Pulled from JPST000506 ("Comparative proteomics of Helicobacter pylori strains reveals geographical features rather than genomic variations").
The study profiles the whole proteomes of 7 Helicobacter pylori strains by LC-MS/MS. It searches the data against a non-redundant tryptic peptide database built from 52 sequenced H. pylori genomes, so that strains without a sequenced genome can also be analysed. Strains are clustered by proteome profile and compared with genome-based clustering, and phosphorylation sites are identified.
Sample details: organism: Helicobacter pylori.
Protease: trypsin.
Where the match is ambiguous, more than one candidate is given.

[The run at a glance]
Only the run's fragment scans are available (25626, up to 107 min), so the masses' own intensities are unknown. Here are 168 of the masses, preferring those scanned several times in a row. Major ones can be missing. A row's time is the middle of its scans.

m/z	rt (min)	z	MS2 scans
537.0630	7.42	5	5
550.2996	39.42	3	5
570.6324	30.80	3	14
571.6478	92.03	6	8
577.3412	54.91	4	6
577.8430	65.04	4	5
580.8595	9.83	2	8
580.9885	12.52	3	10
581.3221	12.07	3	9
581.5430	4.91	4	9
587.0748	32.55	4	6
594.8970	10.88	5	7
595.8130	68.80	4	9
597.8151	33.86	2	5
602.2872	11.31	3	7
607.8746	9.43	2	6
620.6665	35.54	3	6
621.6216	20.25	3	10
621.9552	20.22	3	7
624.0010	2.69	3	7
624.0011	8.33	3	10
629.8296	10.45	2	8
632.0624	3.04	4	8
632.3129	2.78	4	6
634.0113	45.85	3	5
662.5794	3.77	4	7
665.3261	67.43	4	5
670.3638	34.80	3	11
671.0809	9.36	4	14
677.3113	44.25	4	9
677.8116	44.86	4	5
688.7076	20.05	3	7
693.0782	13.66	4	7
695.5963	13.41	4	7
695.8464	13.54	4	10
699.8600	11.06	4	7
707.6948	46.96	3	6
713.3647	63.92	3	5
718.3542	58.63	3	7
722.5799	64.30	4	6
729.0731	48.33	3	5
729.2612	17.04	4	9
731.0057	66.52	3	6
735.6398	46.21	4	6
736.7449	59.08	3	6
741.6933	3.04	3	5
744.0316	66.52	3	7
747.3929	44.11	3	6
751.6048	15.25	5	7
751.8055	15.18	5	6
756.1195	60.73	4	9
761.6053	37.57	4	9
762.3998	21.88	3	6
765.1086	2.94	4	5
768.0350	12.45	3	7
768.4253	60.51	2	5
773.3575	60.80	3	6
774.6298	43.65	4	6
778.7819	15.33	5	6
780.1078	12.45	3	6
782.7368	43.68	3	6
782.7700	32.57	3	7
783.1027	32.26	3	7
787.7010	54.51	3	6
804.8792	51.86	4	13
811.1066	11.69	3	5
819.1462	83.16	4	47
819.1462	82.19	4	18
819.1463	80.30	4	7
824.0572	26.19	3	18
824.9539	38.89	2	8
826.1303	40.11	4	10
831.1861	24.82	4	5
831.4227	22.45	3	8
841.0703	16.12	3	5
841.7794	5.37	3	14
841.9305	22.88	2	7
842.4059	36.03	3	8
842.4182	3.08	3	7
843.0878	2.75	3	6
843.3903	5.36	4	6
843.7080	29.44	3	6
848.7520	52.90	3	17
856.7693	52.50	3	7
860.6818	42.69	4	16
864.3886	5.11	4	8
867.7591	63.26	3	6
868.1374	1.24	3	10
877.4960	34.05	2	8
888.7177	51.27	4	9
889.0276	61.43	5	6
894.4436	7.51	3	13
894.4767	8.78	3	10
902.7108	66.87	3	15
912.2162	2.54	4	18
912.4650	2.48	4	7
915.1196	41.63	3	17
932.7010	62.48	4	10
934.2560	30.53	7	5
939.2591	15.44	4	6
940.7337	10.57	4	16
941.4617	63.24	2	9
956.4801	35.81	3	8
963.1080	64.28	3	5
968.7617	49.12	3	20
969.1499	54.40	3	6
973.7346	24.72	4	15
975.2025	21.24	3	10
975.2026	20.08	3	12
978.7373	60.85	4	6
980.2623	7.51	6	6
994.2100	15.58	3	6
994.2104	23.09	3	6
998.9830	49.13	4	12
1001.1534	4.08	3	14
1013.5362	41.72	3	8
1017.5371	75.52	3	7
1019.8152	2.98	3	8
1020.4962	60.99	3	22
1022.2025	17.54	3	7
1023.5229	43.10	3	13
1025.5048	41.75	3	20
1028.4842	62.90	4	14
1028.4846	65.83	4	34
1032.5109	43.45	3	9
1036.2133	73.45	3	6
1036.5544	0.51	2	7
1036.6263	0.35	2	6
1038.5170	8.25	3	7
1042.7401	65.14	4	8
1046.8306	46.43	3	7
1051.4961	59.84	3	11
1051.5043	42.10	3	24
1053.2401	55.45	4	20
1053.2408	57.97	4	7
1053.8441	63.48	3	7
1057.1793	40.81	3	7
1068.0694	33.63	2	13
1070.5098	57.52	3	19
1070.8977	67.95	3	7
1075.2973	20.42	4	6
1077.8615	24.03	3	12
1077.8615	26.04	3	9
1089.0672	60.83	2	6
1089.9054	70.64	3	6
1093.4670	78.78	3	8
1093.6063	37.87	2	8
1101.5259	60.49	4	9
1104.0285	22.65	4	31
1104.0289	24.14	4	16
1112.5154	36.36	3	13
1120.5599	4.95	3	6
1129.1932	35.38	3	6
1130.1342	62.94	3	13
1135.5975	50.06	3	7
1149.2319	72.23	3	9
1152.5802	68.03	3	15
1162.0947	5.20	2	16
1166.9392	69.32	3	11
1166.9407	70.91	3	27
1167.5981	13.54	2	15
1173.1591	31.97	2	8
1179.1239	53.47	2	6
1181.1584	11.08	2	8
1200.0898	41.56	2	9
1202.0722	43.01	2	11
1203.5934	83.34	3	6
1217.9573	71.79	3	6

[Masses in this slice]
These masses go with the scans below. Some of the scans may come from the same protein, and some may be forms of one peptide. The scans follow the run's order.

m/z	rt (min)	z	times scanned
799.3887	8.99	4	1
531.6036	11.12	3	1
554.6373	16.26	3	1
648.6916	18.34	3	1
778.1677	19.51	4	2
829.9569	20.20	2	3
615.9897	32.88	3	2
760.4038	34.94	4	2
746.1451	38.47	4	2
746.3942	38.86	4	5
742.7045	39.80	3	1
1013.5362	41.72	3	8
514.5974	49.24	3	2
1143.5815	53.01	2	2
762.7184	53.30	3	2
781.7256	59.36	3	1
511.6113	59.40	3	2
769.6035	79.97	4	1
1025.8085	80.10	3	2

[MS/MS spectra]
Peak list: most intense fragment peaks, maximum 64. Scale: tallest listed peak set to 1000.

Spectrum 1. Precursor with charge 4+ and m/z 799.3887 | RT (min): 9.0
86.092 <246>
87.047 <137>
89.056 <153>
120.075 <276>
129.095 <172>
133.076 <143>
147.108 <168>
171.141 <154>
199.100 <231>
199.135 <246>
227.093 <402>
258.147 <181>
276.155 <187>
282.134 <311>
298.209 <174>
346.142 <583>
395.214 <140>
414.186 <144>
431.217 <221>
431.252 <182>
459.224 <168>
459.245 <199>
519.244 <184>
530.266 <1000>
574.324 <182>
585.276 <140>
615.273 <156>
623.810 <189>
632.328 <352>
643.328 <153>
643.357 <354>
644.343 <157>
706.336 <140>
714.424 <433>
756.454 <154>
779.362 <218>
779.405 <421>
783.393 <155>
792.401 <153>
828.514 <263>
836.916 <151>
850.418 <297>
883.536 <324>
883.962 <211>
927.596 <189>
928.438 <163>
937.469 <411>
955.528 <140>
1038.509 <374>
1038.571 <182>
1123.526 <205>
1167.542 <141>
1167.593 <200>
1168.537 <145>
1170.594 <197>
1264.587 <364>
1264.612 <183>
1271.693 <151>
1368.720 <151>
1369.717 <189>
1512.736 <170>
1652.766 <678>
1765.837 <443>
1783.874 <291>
Fragment assignments:
m/z 530.266: b5+
m/z 1652.766: b17-H2O+
m/z 1765.837: b18-H2O+
m/z 779.405: y6+
m/z 937.469: y8+
m/z 1038.509: y9+
m/z 643.357: b6+
m/z 632.328: y5+
m/z 850.418: y7+
m/z 1783.874: b18+
m/z 623.810: y11-H2O++
m/z 276.155: y2+
m/z 519.244: y4+
m/z 1264.612: y11+
m/z 258.147: y2-H2O+
m/z 1512.736: b15+
m/z 783.393: b16-H2O++
m/z 756.454: b7+
m/z 792.401: b16++
m/z 1168.537: y10+ iso1
m/z 1167.542: y10+
m/z 706.336: b14++
Candidate: (pyro)-QPHLAILGMGTDGHTASLFPETSAFLNEEK
Certainty: 0.99
Protein: 6-phosphogluconolactonase (pgl, A0AAD1DCH5)

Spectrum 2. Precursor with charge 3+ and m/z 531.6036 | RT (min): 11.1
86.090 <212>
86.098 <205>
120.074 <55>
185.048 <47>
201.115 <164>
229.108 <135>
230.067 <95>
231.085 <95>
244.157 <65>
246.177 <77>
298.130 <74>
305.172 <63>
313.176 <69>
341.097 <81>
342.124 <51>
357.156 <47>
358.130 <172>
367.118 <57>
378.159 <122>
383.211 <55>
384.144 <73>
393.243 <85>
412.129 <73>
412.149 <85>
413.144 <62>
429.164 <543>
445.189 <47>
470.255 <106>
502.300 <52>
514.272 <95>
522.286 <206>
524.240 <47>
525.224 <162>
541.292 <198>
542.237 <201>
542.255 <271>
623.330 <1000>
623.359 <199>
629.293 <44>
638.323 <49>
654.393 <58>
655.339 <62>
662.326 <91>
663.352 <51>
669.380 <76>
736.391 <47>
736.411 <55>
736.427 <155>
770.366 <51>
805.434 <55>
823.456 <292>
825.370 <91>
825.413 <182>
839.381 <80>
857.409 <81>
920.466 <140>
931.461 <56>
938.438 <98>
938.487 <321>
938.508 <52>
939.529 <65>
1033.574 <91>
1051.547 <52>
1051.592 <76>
Fragment assignments:
m/z 623.330: y5+
m/z 938.487: y8+
m/z 823.456: y7+
m/z 542.255: b5+
m/z 522.286: y4+
m/z 86.098: Imm-L/I
m/z 358.130: b3+
m/z 525.224: b5-NH3+
m/z 736.427: y6+
m/z 920.466: y8-H2O+
m/z 1033.574: y9-H2O+
m/z 393.243: y3+
m/z 412.149: b4-NH3+
m/z 857.409: b8+
m/z 839.381: b8-H2O+
m/z 246.177: y2+
m/z 655.339: b6+
m/z 805.434: y7-H2O+
m/z 1051.547: y9+
m/z 770.366: b7+
m/z 638.323: b6-NH3+
m/z 524.240: b5-H2O+
Candidate: DNQAIIDSLTEFVK
Certainty: 0.99
Protein: Flagellar hook-associated protein 2 (fliD, P96786)

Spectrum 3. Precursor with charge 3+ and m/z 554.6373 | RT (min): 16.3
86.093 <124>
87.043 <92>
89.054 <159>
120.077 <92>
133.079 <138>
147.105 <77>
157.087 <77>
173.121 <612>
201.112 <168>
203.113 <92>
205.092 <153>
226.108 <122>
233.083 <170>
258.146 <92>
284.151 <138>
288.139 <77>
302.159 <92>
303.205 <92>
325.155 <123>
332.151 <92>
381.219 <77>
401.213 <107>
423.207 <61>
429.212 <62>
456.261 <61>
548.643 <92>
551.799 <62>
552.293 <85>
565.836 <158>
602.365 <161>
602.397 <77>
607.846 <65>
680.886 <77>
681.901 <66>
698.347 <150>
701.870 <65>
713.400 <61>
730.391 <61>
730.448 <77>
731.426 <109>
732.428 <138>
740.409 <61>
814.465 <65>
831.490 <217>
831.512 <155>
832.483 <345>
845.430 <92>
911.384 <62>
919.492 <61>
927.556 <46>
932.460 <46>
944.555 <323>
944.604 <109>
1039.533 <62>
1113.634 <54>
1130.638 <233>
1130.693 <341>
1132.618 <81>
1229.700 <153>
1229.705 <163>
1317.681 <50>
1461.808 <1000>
Fragment assignments:
m/z 1461.808: y11+
m/z 944.555: y7+
m/z 1130.638: y8+
m/z 831.490: y6+
m/z 1229.705: y9+
m/z 602.365: y4+
m/z 565.836: y8++
m/z 548.643: precursor-H2O+++
m/z 680.886: y10++
m/z 730.448: y5+
m/z 814.465: y6-NH3+
m/z 713.400: y5-NH3+
m/z 1113.634: y8-NH3+
m/z 927.556: y7-NH3+
Candidate: SLTMVWLTQWLRK
Certainty: 0.99
Protein: Type I restriction enzyme endonuclease subunit (DD776_00015, A0A496JFZ8)

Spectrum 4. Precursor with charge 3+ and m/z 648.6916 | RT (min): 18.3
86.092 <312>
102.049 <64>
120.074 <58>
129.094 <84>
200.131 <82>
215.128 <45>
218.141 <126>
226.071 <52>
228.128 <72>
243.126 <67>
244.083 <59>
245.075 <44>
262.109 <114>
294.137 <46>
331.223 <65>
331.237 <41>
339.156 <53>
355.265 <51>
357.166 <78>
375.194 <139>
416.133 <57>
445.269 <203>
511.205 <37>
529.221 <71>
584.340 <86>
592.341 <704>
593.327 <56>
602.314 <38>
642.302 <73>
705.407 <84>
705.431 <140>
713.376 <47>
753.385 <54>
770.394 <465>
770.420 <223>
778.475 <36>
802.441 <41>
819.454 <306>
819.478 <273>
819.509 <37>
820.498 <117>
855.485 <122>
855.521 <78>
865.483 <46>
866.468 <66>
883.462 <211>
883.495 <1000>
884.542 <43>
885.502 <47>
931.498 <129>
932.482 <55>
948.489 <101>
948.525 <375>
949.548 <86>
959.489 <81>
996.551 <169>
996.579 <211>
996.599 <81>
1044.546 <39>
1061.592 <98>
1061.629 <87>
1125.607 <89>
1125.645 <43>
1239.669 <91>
Fragment assignments:
m/z 883.495: b8+
m/z 592.341: y5+
m/z 770.394: b7+
m/z 948.525: y8+
m/z 819.478: y7+
m/z 996.579: b9+
m/z 445.269: y4+
m/z 705.431: y6+
m/z 931.498: y8-NH3+
m/z 1061.592: y9+
m/z 1239.669: b11+
m/z 1125.607: b10+
m/z 584.340: b5+
m/z 866.468: b8-NH3+
m/z 753.385: b7-NH3+
m/z 355.265: b3+
m/z 713.376: b6+
m/z 865.483: b8-H2O+
m/z 245.075: internal DE
m/z 331.237: y3+
m/z 802.441: y7-NH3+
Candidate: KIINDEGLLENIFNLAK
Certainty: 0.99
Protein: Type I restriction enzyme endonuclease subunit (DD776_00015, A0A496JFZ8)

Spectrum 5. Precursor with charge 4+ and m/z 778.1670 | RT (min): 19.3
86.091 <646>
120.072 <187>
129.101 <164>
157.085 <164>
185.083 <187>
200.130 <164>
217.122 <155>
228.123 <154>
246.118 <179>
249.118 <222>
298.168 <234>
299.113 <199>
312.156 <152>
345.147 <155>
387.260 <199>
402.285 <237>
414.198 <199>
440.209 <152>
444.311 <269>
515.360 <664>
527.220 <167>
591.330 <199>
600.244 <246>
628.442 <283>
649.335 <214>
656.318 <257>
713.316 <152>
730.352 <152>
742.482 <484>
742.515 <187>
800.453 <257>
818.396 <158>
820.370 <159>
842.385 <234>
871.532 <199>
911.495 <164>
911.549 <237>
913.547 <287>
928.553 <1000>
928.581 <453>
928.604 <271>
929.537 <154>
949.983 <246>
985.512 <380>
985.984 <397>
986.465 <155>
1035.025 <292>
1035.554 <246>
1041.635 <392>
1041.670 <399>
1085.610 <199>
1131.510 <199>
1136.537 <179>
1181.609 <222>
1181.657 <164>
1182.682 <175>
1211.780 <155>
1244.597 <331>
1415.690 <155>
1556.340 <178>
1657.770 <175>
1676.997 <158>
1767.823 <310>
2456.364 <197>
Fragment assignments:
m/z 928.553: y8+
m/z 515.360: y4+
m/z 742.482: y6+
m/z 1041.635: y9+
m/z 1767.823: b15-H2O+
m/z 1035.025: b18++
m/z 628.442: y5+
m/z 949.983: b16++
m/z 402.285: y3+
m/z 911.549: y8-NH3+
m/z 414.198: internal IGEN
m/z 871.532: y7+
m/z 1657.770: b14+
m/z 129.101: y1-H2O+
m/z 1676.997: y15+
m/z 1415.690: b12-H2O+
m/z 440.209: internal PLDN
Candidate: SPLDNKPFEEYLHSQIAVIGENILVRK
Certainty: 0.90
Protein: Elongation factor Ts (tsf, Q9ZJ71)

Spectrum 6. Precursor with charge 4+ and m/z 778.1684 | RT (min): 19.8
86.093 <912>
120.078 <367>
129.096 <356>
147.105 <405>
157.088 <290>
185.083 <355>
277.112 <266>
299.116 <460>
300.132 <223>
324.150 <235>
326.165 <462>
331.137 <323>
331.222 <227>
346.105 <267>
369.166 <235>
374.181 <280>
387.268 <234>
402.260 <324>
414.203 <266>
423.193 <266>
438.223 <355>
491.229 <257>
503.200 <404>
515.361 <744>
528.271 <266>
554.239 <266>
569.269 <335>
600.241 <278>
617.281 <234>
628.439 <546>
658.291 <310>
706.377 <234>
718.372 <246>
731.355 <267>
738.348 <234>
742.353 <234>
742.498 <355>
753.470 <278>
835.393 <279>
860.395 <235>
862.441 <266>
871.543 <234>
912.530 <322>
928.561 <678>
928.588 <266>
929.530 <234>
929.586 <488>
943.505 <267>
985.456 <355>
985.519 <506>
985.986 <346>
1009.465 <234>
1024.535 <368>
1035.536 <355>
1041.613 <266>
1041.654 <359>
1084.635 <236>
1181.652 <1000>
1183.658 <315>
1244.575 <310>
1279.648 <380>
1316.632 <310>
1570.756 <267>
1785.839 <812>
Same precursor as scan 5. Recurring here: that scan's y4+, y5+, y6+, y7+, y8+ and y9+.
Fragment assignments:
m/z 1785.839: b15+
m/z 515.361: y4+
m/z 928.561: y8+
m/z 628.439: y5+
m/z 120.078: Imm-F
m/z 1041.654: y9+
m/z 742.498: y6+
m/z 1570.756: b13+
m/z 871.543: y7+
Candidate: SPLDNKPFEEYLHSQIAVIGENILVRK
Certainty: 0.90
Protein: Elongation factor Ts (tsf, Q9ZJ71)

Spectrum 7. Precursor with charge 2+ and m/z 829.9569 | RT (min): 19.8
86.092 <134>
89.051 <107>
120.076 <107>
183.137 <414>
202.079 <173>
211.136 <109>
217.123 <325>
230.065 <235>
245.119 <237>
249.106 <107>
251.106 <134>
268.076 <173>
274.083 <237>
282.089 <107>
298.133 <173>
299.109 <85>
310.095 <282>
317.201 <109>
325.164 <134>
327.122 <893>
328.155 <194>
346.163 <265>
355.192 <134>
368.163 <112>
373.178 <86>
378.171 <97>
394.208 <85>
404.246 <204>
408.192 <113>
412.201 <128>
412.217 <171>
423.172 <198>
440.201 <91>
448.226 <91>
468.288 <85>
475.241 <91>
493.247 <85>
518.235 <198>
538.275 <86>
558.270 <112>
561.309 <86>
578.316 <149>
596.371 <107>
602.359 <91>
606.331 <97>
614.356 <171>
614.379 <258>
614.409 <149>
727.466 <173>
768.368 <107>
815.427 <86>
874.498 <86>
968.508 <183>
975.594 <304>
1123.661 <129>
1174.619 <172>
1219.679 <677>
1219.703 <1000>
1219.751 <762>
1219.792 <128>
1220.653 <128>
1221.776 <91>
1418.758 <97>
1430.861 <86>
Fragment assignments:
m/z 1219.703: y11+
m/z 327.122: b3+
m/z 975.594: y9+
m/z 310.095: b3-NH3+
m/z 614.379: y6+
m/z 404.246: y4+
m/z 202.079: a2+
m/z 727.466: y7+
m/z 596.371: y6-H2O+
m/z 768.368: b7-NH3+
Candidate: DNPIPFTFLPISGLK
Certainty: 0.90
Protein: ABC transporter ATPase (AA977_01010, A0A1A9HDG0)

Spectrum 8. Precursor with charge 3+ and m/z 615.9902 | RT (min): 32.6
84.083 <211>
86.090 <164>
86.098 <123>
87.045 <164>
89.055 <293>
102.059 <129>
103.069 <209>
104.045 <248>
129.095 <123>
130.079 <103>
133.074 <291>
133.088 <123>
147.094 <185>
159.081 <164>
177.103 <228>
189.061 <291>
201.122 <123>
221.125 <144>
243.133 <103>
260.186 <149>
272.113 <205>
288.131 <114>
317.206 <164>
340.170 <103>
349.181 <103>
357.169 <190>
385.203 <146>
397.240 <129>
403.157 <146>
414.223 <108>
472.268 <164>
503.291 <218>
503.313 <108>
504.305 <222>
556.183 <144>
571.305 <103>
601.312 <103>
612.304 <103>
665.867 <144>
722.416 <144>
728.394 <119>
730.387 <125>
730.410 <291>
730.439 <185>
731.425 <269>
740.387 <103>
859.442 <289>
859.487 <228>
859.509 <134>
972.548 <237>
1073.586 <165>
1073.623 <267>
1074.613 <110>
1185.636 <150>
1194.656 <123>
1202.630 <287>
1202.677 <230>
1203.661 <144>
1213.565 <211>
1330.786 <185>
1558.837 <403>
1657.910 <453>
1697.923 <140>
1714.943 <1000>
Fragment assignments:
m/z 1714.943: y15+
m/z 1657.910: y14+
m/z 1558.837: y13+
m/z 1202.630: y10+
m/z 972.548: y8+
m/z 503.291: y4+
m/z 1213.565: b11-NH3+
m/z 730.439: y6+
m/z 1073.586: y9+
m/z 1185.636: y10-NH3+
m/z 385.203: internal GVDI
m/z 403.157: b4+
m/z 722.416: y12++
m/z 665.867: y11++
m/z 1697.923: y15-NH3+
m/z 86.098: Imm-L/I
m/z 288.131: b3+
Candidate: MGVDIKETLENLWGLK
Certainty: 0.99
Protein: Type III restriction-modification system methylation subunit (A0A6F8EHL7)

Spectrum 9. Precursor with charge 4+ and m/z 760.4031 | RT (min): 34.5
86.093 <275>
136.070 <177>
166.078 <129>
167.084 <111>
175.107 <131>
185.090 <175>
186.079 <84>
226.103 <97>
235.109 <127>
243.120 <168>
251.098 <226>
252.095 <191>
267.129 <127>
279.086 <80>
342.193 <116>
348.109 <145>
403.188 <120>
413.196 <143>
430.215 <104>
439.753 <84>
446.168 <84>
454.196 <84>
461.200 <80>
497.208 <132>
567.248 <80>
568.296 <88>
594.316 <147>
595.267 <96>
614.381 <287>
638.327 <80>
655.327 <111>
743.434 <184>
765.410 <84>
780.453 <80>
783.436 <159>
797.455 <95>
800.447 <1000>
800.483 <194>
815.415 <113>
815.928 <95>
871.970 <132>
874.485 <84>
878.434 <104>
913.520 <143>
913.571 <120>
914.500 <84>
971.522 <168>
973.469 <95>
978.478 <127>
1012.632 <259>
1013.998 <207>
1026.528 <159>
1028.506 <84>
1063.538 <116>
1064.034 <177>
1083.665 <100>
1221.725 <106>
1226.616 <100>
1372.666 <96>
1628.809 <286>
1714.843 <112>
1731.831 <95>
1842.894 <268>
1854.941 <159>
Fragment assignments:
m/z 800.447: y7+
m/z 1842.894: b15+
m/z 1012.632: y9+
m/z 1013.998: b17++
m/z 743.434: y6+
m/z 1064.034: b18++ iso1
m/z 185.090: b2+
m/z 783.436: y7-NH3+
m/z 413.196: b4+
m/z 978.478: b16++
m/z 1063.538: b18++
m/z 167.084: b2-H2O+
m/z 1083.665: y10+
m/z 1028.506: b9+
Candidate: SPLDNKPFEEYLH(cam)SQIAVIGENILVR
Certainty: 0.25
Lower-ranked matches: SPLDNKPFEE(cam)YLHSQIAVIGENILVR [0.10]
Localization is not certain.
Protein: Elongation factor Ts (tsf, Q9ZJ71), if the peptide is right

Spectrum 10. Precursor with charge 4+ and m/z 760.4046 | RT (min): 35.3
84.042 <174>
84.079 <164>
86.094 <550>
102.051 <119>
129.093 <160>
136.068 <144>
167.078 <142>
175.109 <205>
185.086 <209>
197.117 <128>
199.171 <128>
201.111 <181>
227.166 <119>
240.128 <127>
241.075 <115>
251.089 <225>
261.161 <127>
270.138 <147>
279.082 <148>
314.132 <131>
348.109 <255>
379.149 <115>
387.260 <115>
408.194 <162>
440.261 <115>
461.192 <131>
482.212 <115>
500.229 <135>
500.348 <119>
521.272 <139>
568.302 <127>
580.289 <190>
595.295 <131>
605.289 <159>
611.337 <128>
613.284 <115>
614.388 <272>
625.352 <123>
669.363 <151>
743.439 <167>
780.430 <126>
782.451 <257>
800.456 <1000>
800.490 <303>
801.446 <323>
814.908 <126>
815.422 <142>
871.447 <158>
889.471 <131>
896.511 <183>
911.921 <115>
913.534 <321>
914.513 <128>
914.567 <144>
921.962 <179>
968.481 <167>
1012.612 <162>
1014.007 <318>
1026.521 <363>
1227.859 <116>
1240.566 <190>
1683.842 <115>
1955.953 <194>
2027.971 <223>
Fragment assignments:
m/z 800.456: y7+
m/z 86.094: Imm-L/I
m/z 913.534: y8+
m/z 1014.007: b17++
m/z 614.388: y5+
m/z 782.451: y7-H2O+
m/z 1955.953: b16+
m/z 896.511: y8-NH3+
m/z 743.439: y6+
m/z 84.079: Imm-K-NH3
m/z 1012.612: y9+
m/z 568.302: internal PLDNK
m/z 500.348: y4+
Candidate: (cam)-SPLDNKPFEEYLHSQIAVIGENILVR
Certainty: 0.25
Lower-ranked matches: SPLDNKPFEEYLH(cam)SQIAVIGENILVR [0.05]
Localization is not certain.
Protein: Elongation factor Ts (tsf, Q9ZJ71), if the peptide is right

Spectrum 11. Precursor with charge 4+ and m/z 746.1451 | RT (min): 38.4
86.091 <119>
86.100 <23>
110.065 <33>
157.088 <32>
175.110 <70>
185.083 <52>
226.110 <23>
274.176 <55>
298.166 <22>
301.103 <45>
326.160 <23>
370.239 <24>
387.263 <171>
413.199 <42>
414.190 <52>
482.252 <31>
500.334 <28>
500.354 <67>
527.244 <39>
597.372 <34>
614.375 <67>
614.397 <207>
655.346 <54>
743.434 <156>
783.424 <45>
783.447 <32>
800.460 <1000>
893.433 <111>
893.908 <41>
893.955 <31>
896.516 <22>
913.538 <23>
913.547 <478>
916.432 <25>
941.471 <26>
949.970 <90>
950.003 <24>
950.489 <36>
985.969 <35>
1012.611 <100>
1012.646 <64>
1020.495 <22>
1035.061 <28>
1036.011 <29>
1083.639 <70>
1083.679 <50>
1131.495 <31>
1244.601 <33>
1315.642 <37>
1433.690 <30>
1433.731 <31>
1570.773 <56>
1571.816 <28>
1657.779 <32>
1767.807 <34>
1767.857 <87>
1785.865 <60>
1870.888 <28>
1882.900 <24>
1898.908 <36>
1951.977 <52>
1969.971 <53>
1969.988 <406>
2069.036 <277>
Relative to scan 5, this peptide measures about 128.09 Da lighter. Shared peaks include scan 5's b14+ and b16++. Shifted by that mass: that scan's y5+ to 500.354 (y4+ here), y6+ to 614.397 (y5+ here), y7+ to 743.434 (y6+ here), y8+ to 800.460 (y7+ here), y9+ to 913.547 (y8+ here).
Fragment assignments:
m/z 800.460: y7+
m/z 913.547: y8+
m/z 2069.036: b18+
m/z 614.397: y5+
m/z 743.434: y6+
m/z 893.433: b15++
m/z 1012.611: y9+
m/z 949.970: b16++
m/z 1767.857: b15-H2O+
m/z 1083.639: y10+
m/z 500.354: y4+
m/z 1785.865: b15+
m/z 1570.773: b13+
m/z 655.346: b6+
m/z 1969.971: b17+
m/z 1951.977: b17-H2O+
m/z 413.199: b4+
m/z 527.244: b5+
m/z 1898.908: b16+
m/z 597.372: y5-NH3+
m/z 783.447: y7-NH3+
m/z 1657.779: b14+
m/z 1433.690: b12+
m/z 941.471: b16-NH3++
m/z 370.239: y3-NH3+
m/z 896.516: y8-NH3+
Candidate: SPLDNKPFEEYLHSQIAVIGENILVR
Certainty: 0.99
Protein: Elongation factor Ts (tsf, Q9ZJ71)

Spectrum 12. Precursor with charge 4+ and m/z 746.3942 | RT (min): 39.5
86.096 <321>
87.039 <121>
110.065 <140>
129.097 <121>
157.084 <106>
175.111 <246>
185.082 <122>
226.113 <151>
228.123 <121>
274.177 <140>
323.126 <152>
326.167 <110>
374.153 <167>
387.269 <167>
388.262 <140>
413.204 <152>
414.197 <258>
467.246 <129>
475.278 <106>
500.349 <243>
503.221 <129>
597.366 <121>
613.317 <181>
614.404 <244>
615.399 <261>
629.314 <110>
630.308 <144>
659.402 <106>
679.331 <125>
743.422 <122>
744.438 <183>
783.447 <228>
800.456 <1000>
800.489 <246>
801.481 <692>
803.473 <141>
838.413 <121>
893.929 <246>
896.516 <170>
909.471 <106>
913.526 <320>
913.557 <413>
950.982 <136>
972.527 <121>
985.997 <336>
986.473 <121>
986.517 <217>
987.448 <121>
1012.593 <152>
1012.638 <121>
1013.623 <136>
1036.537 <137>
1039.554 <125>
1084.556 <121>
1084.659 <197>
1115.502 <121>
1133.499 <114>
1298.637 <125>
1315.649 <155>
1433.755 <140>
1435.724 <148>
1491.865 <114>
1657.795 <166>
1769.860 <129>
Fragment assignments:
m/z 800.456: y7+
m/z 913.557: y8+
m/z 985.997: b17++
m/z 86.096: Imm-L/I
m/z 913.526: y16++
m/z 414.197: internal IGEN
m/z 893.929: b15++
m/z 614.404: y5+
m/z 500.349: y4+
m/z 783.447: y7-NH3+
m/z 896.516: y8-NH3+
m/z 387.269: y3+
m/z 1657.795: b14+
m/z 413.204: b4+
m/z 1298.637: b23++
m/z 597.366: y5-NH3+
m/z 1012.638: y9+
Candidate: SPLDNKPFEEYLHSQ(deam)IAVIGENILVR
Certainty: 0.40
Lower-ranked matches: SPLDN(deam)KPFEEYLHSQIAVIGENILVR [0.25]; SPLDNKPFEEYLHSQIAVIGENILVR isolated at M+1 [0.20]
Protein: Elongation factor Ts (tsf, Q9ZJ71)

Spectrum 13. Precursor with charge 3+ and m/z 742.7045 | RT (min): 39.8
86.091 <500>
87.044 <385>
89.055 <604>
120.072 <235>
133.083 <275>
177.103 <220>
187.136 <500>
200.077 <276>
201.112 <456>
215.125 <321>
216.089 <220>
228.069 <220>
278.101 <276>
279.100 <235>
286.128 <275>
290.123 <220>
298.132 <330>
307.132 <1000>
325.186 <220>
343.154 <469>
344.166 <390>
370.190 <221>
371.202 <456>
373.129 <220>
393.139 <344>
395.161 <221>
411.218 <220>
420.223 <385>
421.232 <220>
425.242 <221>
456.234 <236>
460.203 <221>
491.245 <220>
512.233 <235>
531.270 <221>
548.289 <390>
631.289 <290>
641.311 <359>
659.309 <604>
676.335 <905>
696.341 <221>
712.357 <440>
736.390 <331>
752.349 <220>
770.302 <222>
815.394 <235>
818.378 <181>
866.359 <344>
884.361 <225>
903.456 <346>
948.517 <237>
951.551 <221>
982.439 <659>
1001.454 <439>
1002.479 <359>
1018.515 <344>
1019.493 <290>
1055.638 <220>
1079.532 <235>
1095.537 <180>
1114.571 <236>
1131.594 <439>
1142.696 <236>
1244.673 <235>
Fragment assignments:
m/z 676.335: y5+
m/z 659.309: y5-NH3+
m/z 1001.454: y8-NH3+
m/z 1131.594: y9+
m/z 548.289: y4+
m/z 420.223: y3+
m/z 903.456: y7+
m/z 1018.515: y8+
m/z 1114.571: y9-NH3+
m/z 1244.673: y10+
m/z 531.270: y4-NH3+
Candidate: VLEFN(deam)YDVLLDNIQQIC(cam)K isolated at M+1
Certainty: 0.55
Lower-ranked matches: VLEFNYDVLLDNIQQIC(cam)K isolated at M+2 [0.15]
The 1 Da shift has two readings: isotope or deamidation.
Protein: ABC transporter ATPase (AA977_01010, A0A1A9HDG0), if the peptide is right

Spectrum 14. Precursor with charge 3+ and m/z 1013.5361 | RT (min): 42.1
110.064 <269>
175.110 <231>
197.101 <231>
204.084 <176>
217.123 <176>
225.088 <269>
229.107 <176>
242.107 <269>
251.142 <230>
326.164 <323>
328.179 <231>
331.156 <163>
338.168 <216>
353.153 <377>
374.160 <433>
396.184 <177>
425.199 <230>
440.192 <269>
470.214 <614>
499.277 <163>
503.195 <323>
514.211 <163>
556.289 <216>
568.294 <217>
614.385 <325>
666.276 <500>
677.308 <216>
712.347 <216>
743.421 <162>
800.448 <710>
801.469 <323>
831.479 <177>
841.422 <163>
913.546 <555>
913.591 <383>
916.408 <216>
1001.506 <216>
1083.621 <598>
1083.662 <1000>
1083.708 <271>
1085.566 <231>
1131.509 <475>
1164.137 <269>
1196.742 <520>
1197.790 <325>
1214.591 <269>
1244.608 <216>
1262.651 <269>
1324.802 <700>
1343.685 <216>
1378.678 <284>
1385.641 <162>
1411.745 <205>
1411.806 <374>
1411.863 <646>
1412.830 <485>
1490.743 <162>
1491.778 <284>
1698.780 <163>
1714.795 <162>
Fragment assignments:
m/z 1083.662: y10+
m/z 800.448: y7+
m/z 1324.802: y12+
m/z 913.546: y8+
m/z 1196.742: y11+
m/z 666.276: internal PFEEY
m/z 1411.806: y13+
m/z 1164.137: y20++
m/z 1214.591: b10+
m/z 831.479: y15++
m/z 1490.743: b12+
m/z 1714.795: b14+
Candidate: (cam)-SPLDNKPFEEYLHSQIAVIGENILVR
Certainty: 0.30
Protein: Elongation factor Ts (tsf, Q9ZJ71), if the peptide is right

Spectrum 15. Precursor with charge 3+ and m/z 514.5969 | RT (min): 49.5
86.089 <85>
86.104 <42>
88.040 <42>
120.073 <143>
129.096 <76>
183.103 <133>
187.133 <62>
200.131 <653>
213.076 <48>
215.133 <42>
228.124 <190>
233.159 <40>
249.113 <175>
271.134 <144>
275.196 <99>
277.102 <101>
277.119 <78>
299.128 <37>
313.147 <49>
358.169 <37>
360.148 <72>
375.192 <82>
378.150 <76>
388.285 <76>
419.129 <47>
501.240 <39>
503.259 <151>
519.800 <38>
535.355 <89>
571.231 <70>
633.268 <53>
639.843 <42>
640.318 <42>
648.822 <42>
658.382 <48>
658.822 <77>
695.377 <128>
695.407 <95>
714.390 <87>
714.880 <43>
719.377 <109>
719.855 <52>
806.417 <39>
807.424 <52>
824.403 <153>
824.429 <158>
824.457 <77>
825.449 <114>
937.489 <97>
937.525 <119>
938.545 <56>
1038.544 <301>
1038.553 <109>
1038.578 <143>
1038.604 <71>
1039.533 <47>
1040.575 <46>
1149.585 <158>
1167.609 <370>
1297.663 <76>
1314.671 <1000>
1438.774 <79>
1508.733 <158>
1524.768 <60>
Fragment assignments:
m/z 1314.671: y10+
m/z 1167.609: y9+
m/z 824.429: y6+
m/z 1149.585: y9-H2O+
m/z 1038.578: y8+
m/z 937.525: y7+
m/z 535.355: y4+
m/z 714.390: y11++
m/z 1297.663: y10-NH3+
m/z 388.285: y3+
m/z 806.417: y6-H2O+
m/z 358.169: b3-NH3+
Candidate: NLFETIEC(cam)FLKK
Certainty: 0.99
Protein: a variant or close relative of Type I restriction enzyme endonuclease subunit (DD776_00015, A0A496JFZ8)

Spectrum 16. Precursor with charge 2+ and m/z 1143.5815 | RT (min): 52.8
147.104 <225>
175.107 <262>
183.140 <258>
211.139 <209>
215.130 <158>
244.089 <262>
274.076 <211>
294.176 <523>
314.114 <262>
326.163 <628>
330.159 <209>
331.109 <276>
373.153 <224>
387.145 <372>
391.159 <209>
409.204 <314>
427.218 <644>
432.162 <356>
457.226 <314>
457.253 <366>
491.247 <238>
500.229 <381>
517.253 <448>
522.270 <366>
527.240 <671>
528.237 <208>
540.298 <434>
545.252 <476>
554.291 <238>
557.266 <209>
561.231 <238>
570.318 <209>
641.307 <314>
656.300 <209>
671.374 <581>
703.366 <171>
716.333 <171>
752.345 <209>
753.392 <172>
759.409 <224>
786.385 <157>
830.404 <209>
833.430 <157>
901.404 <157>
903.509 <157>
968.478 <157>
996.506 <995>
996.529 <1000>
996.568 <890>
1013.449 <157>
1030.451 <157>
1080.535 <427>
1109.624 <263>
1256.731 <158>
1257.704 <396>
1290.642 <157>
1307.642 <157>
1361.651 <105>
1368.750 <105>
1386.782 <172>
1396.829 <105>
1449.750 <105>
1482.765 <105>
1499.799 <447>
Fragment assignments:
m/z 996.529: y8+
m/z 527.240: b5-H2O+
m/z 427.218: internal PLDT
m/z 671.374: y5+
m/z 294.176: y2+
m/z 545.252: b5+
m/z 1499.799: y12+
m/z 540.298: internal PLDTI
m/z 457.253: y3+
m/z 432.162: b4+
m/z 641.307: b6-NH3+
m/z 1109.624: y9+
m/z 175.107: a2+
m/z 391.159: internal NEF
m/z 570.318: y4+
m/z 528.237: b5-NH3+
m/z 703.366: internal PLDTIY
m/z 786.385: y6+
m/z 901.404: b8+
m/z 1013.449: b9-NH3+
m/z 1030.451: b9+
m/z 1290.642: b11+
m/z 1482.765: b13-H2O+
Candidate: TTDNLLENEFLPLDTIYFK
Certainty: 0.65
Lower-ranked matches: TTDNLLENEFLPLDTLYFK [0.30]
I/L variants: identical fragment masses.
Protein: Type III restriction-modification system methylation subunit (A0A6F8EHL7)

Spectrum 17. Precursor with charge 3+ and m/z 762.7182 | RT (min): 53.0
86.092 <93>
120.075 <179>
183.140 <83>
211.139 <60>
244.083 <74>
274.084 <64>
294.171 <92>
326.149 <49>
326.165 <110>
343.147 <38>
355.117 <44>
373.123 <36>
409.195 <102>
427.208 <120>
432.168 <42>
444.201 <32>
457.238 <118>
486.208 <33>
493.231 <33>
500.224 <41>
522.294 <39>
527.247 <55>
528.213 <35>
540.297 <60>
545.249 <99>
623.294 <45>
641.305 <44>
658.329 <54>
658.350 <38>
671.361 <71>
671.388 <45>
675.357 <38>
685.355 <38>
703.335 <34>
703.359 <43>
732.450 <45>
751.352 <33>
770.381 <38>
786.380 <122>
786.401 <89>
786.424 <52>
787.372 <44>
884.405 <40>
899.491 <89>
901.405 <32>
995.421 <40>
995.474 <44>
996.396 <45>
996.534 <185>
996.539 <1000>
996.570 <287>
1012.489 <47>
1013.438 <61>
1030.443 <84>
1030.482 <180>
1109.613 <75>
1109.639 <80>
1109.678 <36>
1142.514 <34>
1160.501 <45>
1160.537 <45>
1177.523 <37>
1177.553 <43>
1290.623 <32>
Fragment assignments:
m/z 996.539: y8+
m/z 1030.482: b9+
m/z 457.238: y3+
m/z 545.249: b5+
m/z 786.401: y6+
m/z 899.491: y7+
m/z 1109.613: y9+
m/z 1013.438: b9-NH3+
m/z 527.247: b5-H2O+
m/z 671.388: y5+
m/z 1160.501: b10-NH3+
m/z 787.372: b7+
m/z 641.305: b6-NH3+
m/z 703.359: internal PLDTIY
m/z 432.168: b4+
m/z 884.405: b8-NH3+
m/z 658.350: b6+
m/z 1177.523: b10+
m/z 493.231: internal DTIY
m/z 1290.623: b11+
Candidate: TTDNLLENEFLPLDTIYFK
Certainty: 0.65
Lower-ranked matches: TTDNLLENEFLPLDTLYFK [0.30]
I/L variants: identical fragment masses.
Protein: Type III restriction-modification system methylation subunit (A0A6F8EHL7)

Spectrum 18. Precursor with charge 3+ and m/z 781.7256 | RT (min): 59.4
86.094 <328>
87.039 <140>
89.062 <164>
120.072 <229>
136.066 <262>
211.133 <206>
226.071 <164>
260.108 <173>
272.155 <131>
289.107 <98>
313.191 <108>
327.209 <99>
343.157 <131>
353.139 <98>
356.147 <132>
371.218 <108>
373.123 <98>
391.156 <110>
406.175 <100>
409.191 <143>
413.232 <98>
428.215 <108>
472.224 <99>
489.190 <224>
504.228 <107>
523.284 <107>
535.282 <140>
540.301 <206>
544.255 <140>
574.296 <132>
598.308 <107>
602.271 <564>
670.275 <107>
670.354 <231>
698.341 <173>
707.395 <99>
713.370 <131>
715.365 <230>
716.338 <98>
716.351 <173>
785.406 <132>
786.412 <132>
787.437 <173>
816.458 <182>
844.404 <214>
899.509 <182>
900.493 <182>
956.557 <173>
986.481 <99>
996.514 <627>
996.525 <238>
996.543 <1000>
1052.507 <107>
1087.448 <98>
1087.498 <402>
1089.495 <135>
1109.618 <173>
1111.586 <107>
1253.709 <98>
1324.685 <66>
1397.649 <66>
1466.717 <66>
Fragment assignments:
m/z 996.543: y8+
m/z 602.271: b5+
m/z 1087.498: b9+
m/z 86.094: Imm-L/I
m/z 715.365: b6+
m/z 489.190: b4+
m/z 844.404: b7+
m/z 540.301: internal PLDTI
m/z 698.341: b6-NH3+
m/z 1109.618: y9+
m/z 786.412: y6+
Candidate: (cam)-TTDNLLENEFLPLDTIYFK
Certainty: 0.20
Lower-ranked matches: (cam)-TTDNLLENEFLPLDTLYFK [0.20]
I/L variants: identical fragment masses.
Protein: Type III restriction-modification system methylation subunit (A0A6F8EHL7), if the peptide is right

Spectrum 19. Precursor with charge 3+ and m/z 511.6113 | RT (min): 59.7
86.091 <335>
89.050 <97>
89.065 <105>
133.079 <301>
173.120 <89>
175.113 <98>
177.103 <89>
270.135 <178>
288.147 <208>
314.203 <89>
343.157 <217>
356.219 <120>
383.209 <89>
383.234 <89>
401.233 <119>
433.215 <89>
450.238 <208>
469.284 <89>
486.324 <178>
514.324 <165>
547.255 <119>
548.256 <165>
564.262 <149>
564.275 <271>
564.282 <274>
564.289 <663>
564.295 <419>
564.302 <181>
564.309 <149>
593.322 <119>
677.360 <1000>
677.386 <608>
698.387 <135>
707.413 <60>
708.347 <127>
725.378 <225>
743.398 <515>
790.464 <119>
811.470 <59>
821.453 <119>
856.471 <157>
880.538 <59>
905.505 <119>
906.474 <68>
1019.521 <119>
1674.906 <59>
Fragment assignments:
m/z 677.360: y5+
m/z 564.289: y4+
m/z 743.398: b7+
m/z 725.378: b7-H2O+
m/z 343.157: internal LND
m/z 450.238: y3+
m/z 486.324: a5+
m/z 514.324: b5+
m/z 856.471: b8+
m/z 401.233: b4+
m/z 547.255: y4-NH3+
m/z 790.464: y6+
m/z 1019.521: y8+
m/z 314.203: internal SLL
m/z 383.234: b4-H2O+
m/z 433.215: y3-NH3+
Candidate: LSSLLNDLINQFR
Certainty: 0.99
Protein: Type I restriction enzyme endonuclease subunit (DD776_00015, A0A496JFZ8)

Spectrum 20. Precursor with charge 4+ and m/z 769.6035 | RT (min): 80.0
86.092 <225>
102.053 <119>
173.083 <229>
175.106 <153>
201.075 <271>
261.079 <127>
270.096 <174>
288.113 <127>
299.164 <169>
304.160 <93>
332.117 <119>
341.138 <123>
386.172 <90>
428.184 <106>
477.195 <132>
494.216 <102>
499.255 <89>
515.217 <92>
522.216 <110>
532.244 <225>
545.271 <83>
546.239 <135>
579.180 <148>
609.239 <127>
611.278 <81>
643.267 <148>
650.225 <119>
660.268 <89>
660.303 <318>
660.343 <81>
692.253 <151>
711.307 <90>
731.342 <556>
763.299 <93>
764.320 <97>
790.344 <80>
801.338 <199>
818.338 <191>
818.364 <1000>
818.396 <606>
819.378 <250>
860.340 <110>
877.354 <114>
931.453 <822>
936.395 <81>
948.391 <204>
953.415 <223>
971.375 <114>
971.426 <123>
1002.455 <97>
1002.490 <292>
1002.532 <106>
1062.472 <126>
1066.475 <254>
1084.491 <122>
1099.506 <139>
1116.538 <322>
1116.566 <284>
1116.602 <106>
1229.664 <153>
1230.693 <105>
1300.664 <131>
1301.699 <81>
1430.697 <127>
Fragment assignments:
m/z 818.364: y7+
m/z 931.453: y8+
m/z 731.342: y6+
m/z 1116.538: y10+
m/z 660.303: y5+
m/z 1002.490: y9+
m/z 1066.475: b10-H2O+
m/z 532.244: y4+
m/z 801.338: y7-NH3+
m/z 643.267: y5-NH3+
m/z 1099.506: y10-NH3+
m/z 1300.664: y12+
m/z 288.113: b3+
m/z 1084.491: b10+
m/z 102.053: Imm-E
m/z 522.216: b5+
m/z 428.184: internal AQNN
m/z 304.160: y2+
m/z 515.217: y4-NH3+
Candidate: AESAYSFNTLIASC(cam)MEALNALSAQNNER
Certainty: 0.90
Protein: Leucine--tRNA ligase (leuS, P56457)

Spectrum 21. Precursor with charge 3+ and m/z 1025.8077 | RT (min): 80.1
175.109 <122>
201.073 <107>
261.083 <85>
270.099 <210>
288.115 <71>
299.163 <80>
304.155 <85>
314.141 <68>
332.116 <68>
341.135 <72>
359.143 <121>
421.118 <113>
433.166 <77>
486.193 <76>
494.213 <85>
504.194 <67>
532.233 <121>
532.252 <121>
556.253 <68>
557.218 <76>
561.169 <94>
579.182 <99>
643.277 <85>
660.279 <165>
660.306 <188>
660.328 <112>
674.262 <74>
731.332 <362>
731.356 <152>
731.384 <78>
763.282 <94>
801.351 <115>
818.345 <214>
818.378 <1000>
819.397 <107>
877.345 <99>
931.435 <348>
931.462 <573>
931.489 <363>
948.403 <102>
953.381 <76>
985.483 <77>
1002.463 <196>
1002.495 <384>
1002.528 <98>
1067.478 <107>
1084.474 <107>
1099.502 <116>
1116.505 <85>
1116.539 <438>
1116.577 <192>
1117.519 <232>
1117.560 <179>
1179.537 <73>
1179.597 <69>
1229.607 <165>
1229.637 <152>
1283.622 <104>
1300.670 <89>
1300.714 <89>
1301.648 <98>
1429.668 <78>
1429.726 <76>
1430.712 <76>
The same neutral mass as scan 20, at another charge and at about the same time. Shared peaks include that scan's y4+, y5+, y6+, y7+, y8+, y9+, y10+ and y12+.
Fragment assignments:
m/z 818.378: y7+
m/z 931.462: y8+
m/z 1116.539: y10+
m/z 1002.495: y9+
m/z 731.332: y6+
m/z 660.306: y5+
m/z 1229.637: y11+
m/z 532.252: y4+
m/z 1099.502: y10-NH3+
m/z 801.351: y7-NH3+
m/z 1067.478: b10-NH3+
m/z 1084.474: b10+
m/z 1283.622: y12-NH3+
m/z 1300.670: y12+
m/z 643.277: y5-NH3+
m/z 1429.668: y26-NH3++
m/z 985.483: y9-NH3+
m/z 486.193: internal QNNE
m/z 1429.726: y13+
m/z 288.115: b3+
Candidate: AESAYSFNTLIASC(cam)MEALNALSAQNNER
Certainty: 0.70
Lower-ranked matches: AESAYAFNTLIASC(cam)M(ox)EALNALSAQNNER [0.10]; SESAYAFNTLIASC(cam)MEALNALSAQNNER [0.10]
The evidence is split between these peptides.
Protein: Leucine--tRNA ligase (leuS, P56457), if the peptide is right

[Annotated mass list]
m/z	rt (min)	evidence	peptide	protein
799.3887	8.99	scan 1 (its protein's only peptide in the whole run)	(pyro)-QPHLAILGMGTDGHTASLFPETSAFLNEEK	pgl (rests on one peptide)
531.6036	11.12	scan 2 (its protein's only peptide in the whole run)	DNQAIIDSLTEFVK	fliD (rests on one peptide)
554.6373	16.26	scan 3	SLTMVWLTQWLRK	Type I restriction enzyme endonuclease subunit (A0A496JFZ8)
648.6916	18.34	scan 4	KIINDEGLLENIFNLAK	Type I restriction enzyme endonuclease subunit (A0A496JFZ8)
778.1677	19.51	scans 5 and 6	SPLDNKPFEEYLHSQIAVIGENILVRK	tsf
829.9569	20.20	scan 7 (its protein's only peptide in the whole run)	DNPIPFTFLPISGLK	ABC transporter ATPase (A0A1A9HDG0) (rests on one peptide)
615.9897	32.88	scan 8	MGVDIKETLENLWGLK	Type III restriction-modification system methylation subunit (A0A6F8EHL7)
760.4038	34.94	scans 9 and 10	SPLDNKPFEEYLH(cam)SQIAVIGENILVR (only a guess)	tsf, if the peptide is right
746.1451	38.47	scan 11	SPLDNKPFEEYLHSQIAVIGENILVR	tsf
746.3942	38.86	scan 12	SPLDNKPFEEYLHSQ(deam)IAVIGENILVR (modification uncertain)	tsf
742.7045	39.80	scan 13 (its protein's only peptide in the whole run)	VLEFN(deam)YDVLLDNIQQIC(cam)K isolated at M+1 (uncertain)	ABC transporter ATPase (A0A1A9HDG0), if the peptide is right (rests on one peptide)
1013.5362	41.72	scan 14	(cam)-SPLDNKPFEEYLHSQIAVIGENILVR (only a guess)	tsf, if the peptide is right
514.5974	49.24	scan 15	NLFETIEC(cam)FLKK	a variant or close relative of Type I restriction enzyme endonuclease subunit (A0A496JFZ8)
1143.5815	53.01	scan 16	TTDNLLENEFLPLDTIYFK (I or L uncertain)	Type III restriction-modification system methylation subunit (A0A6F8EHL7)
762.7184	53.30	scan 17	TTDNLLENEFLPLDTIYFK (I or L uncertain)	Type III restriction-modification system methylation subunit (A0A6F8EHL7)
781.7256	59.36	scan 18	(cam)-TTDNLLENEFLPLDTIYFK (only a guess)	Type III restriction-modification system methylation subunit (A0A6F8EHL7), if the peptide is right
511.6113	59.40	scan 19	LSSLLNDLINQFR	Type I restriction enzyme endonuclease subunit (A0A496JFZ8)
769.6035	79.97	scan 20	AESAYSFNTLIASC(cam)MEALNALSAQNNER	leuS
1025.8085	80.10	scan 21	AESAYSFNTLIASC(cam)MEALNALSAQNNER (uncertain)	leuS, if the peptide is right

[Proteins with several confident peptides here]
- Scans 3, 4, 15 and 19: 4 peptides of Type I restriction enzyme endonuclease subunit (DD776_00015, A0A496JFZ8) or of its close relatives.
- Scans 5, 6, 11 and 12: 2 peptides of Elongation factor Ts (tsf, Q9ZJ71). These scans cover residues 116-142 of its 355 residues. Scans 9, 10 and 14 may belong here too.
- Scans 8, 16 and 17: 2 peptides of Type III restriction-modification system methylation subunit (A0A6F8EHL7). These scans cover residues 341-359 and 762-777 of its 807 residues. Scan 18 may belong here too.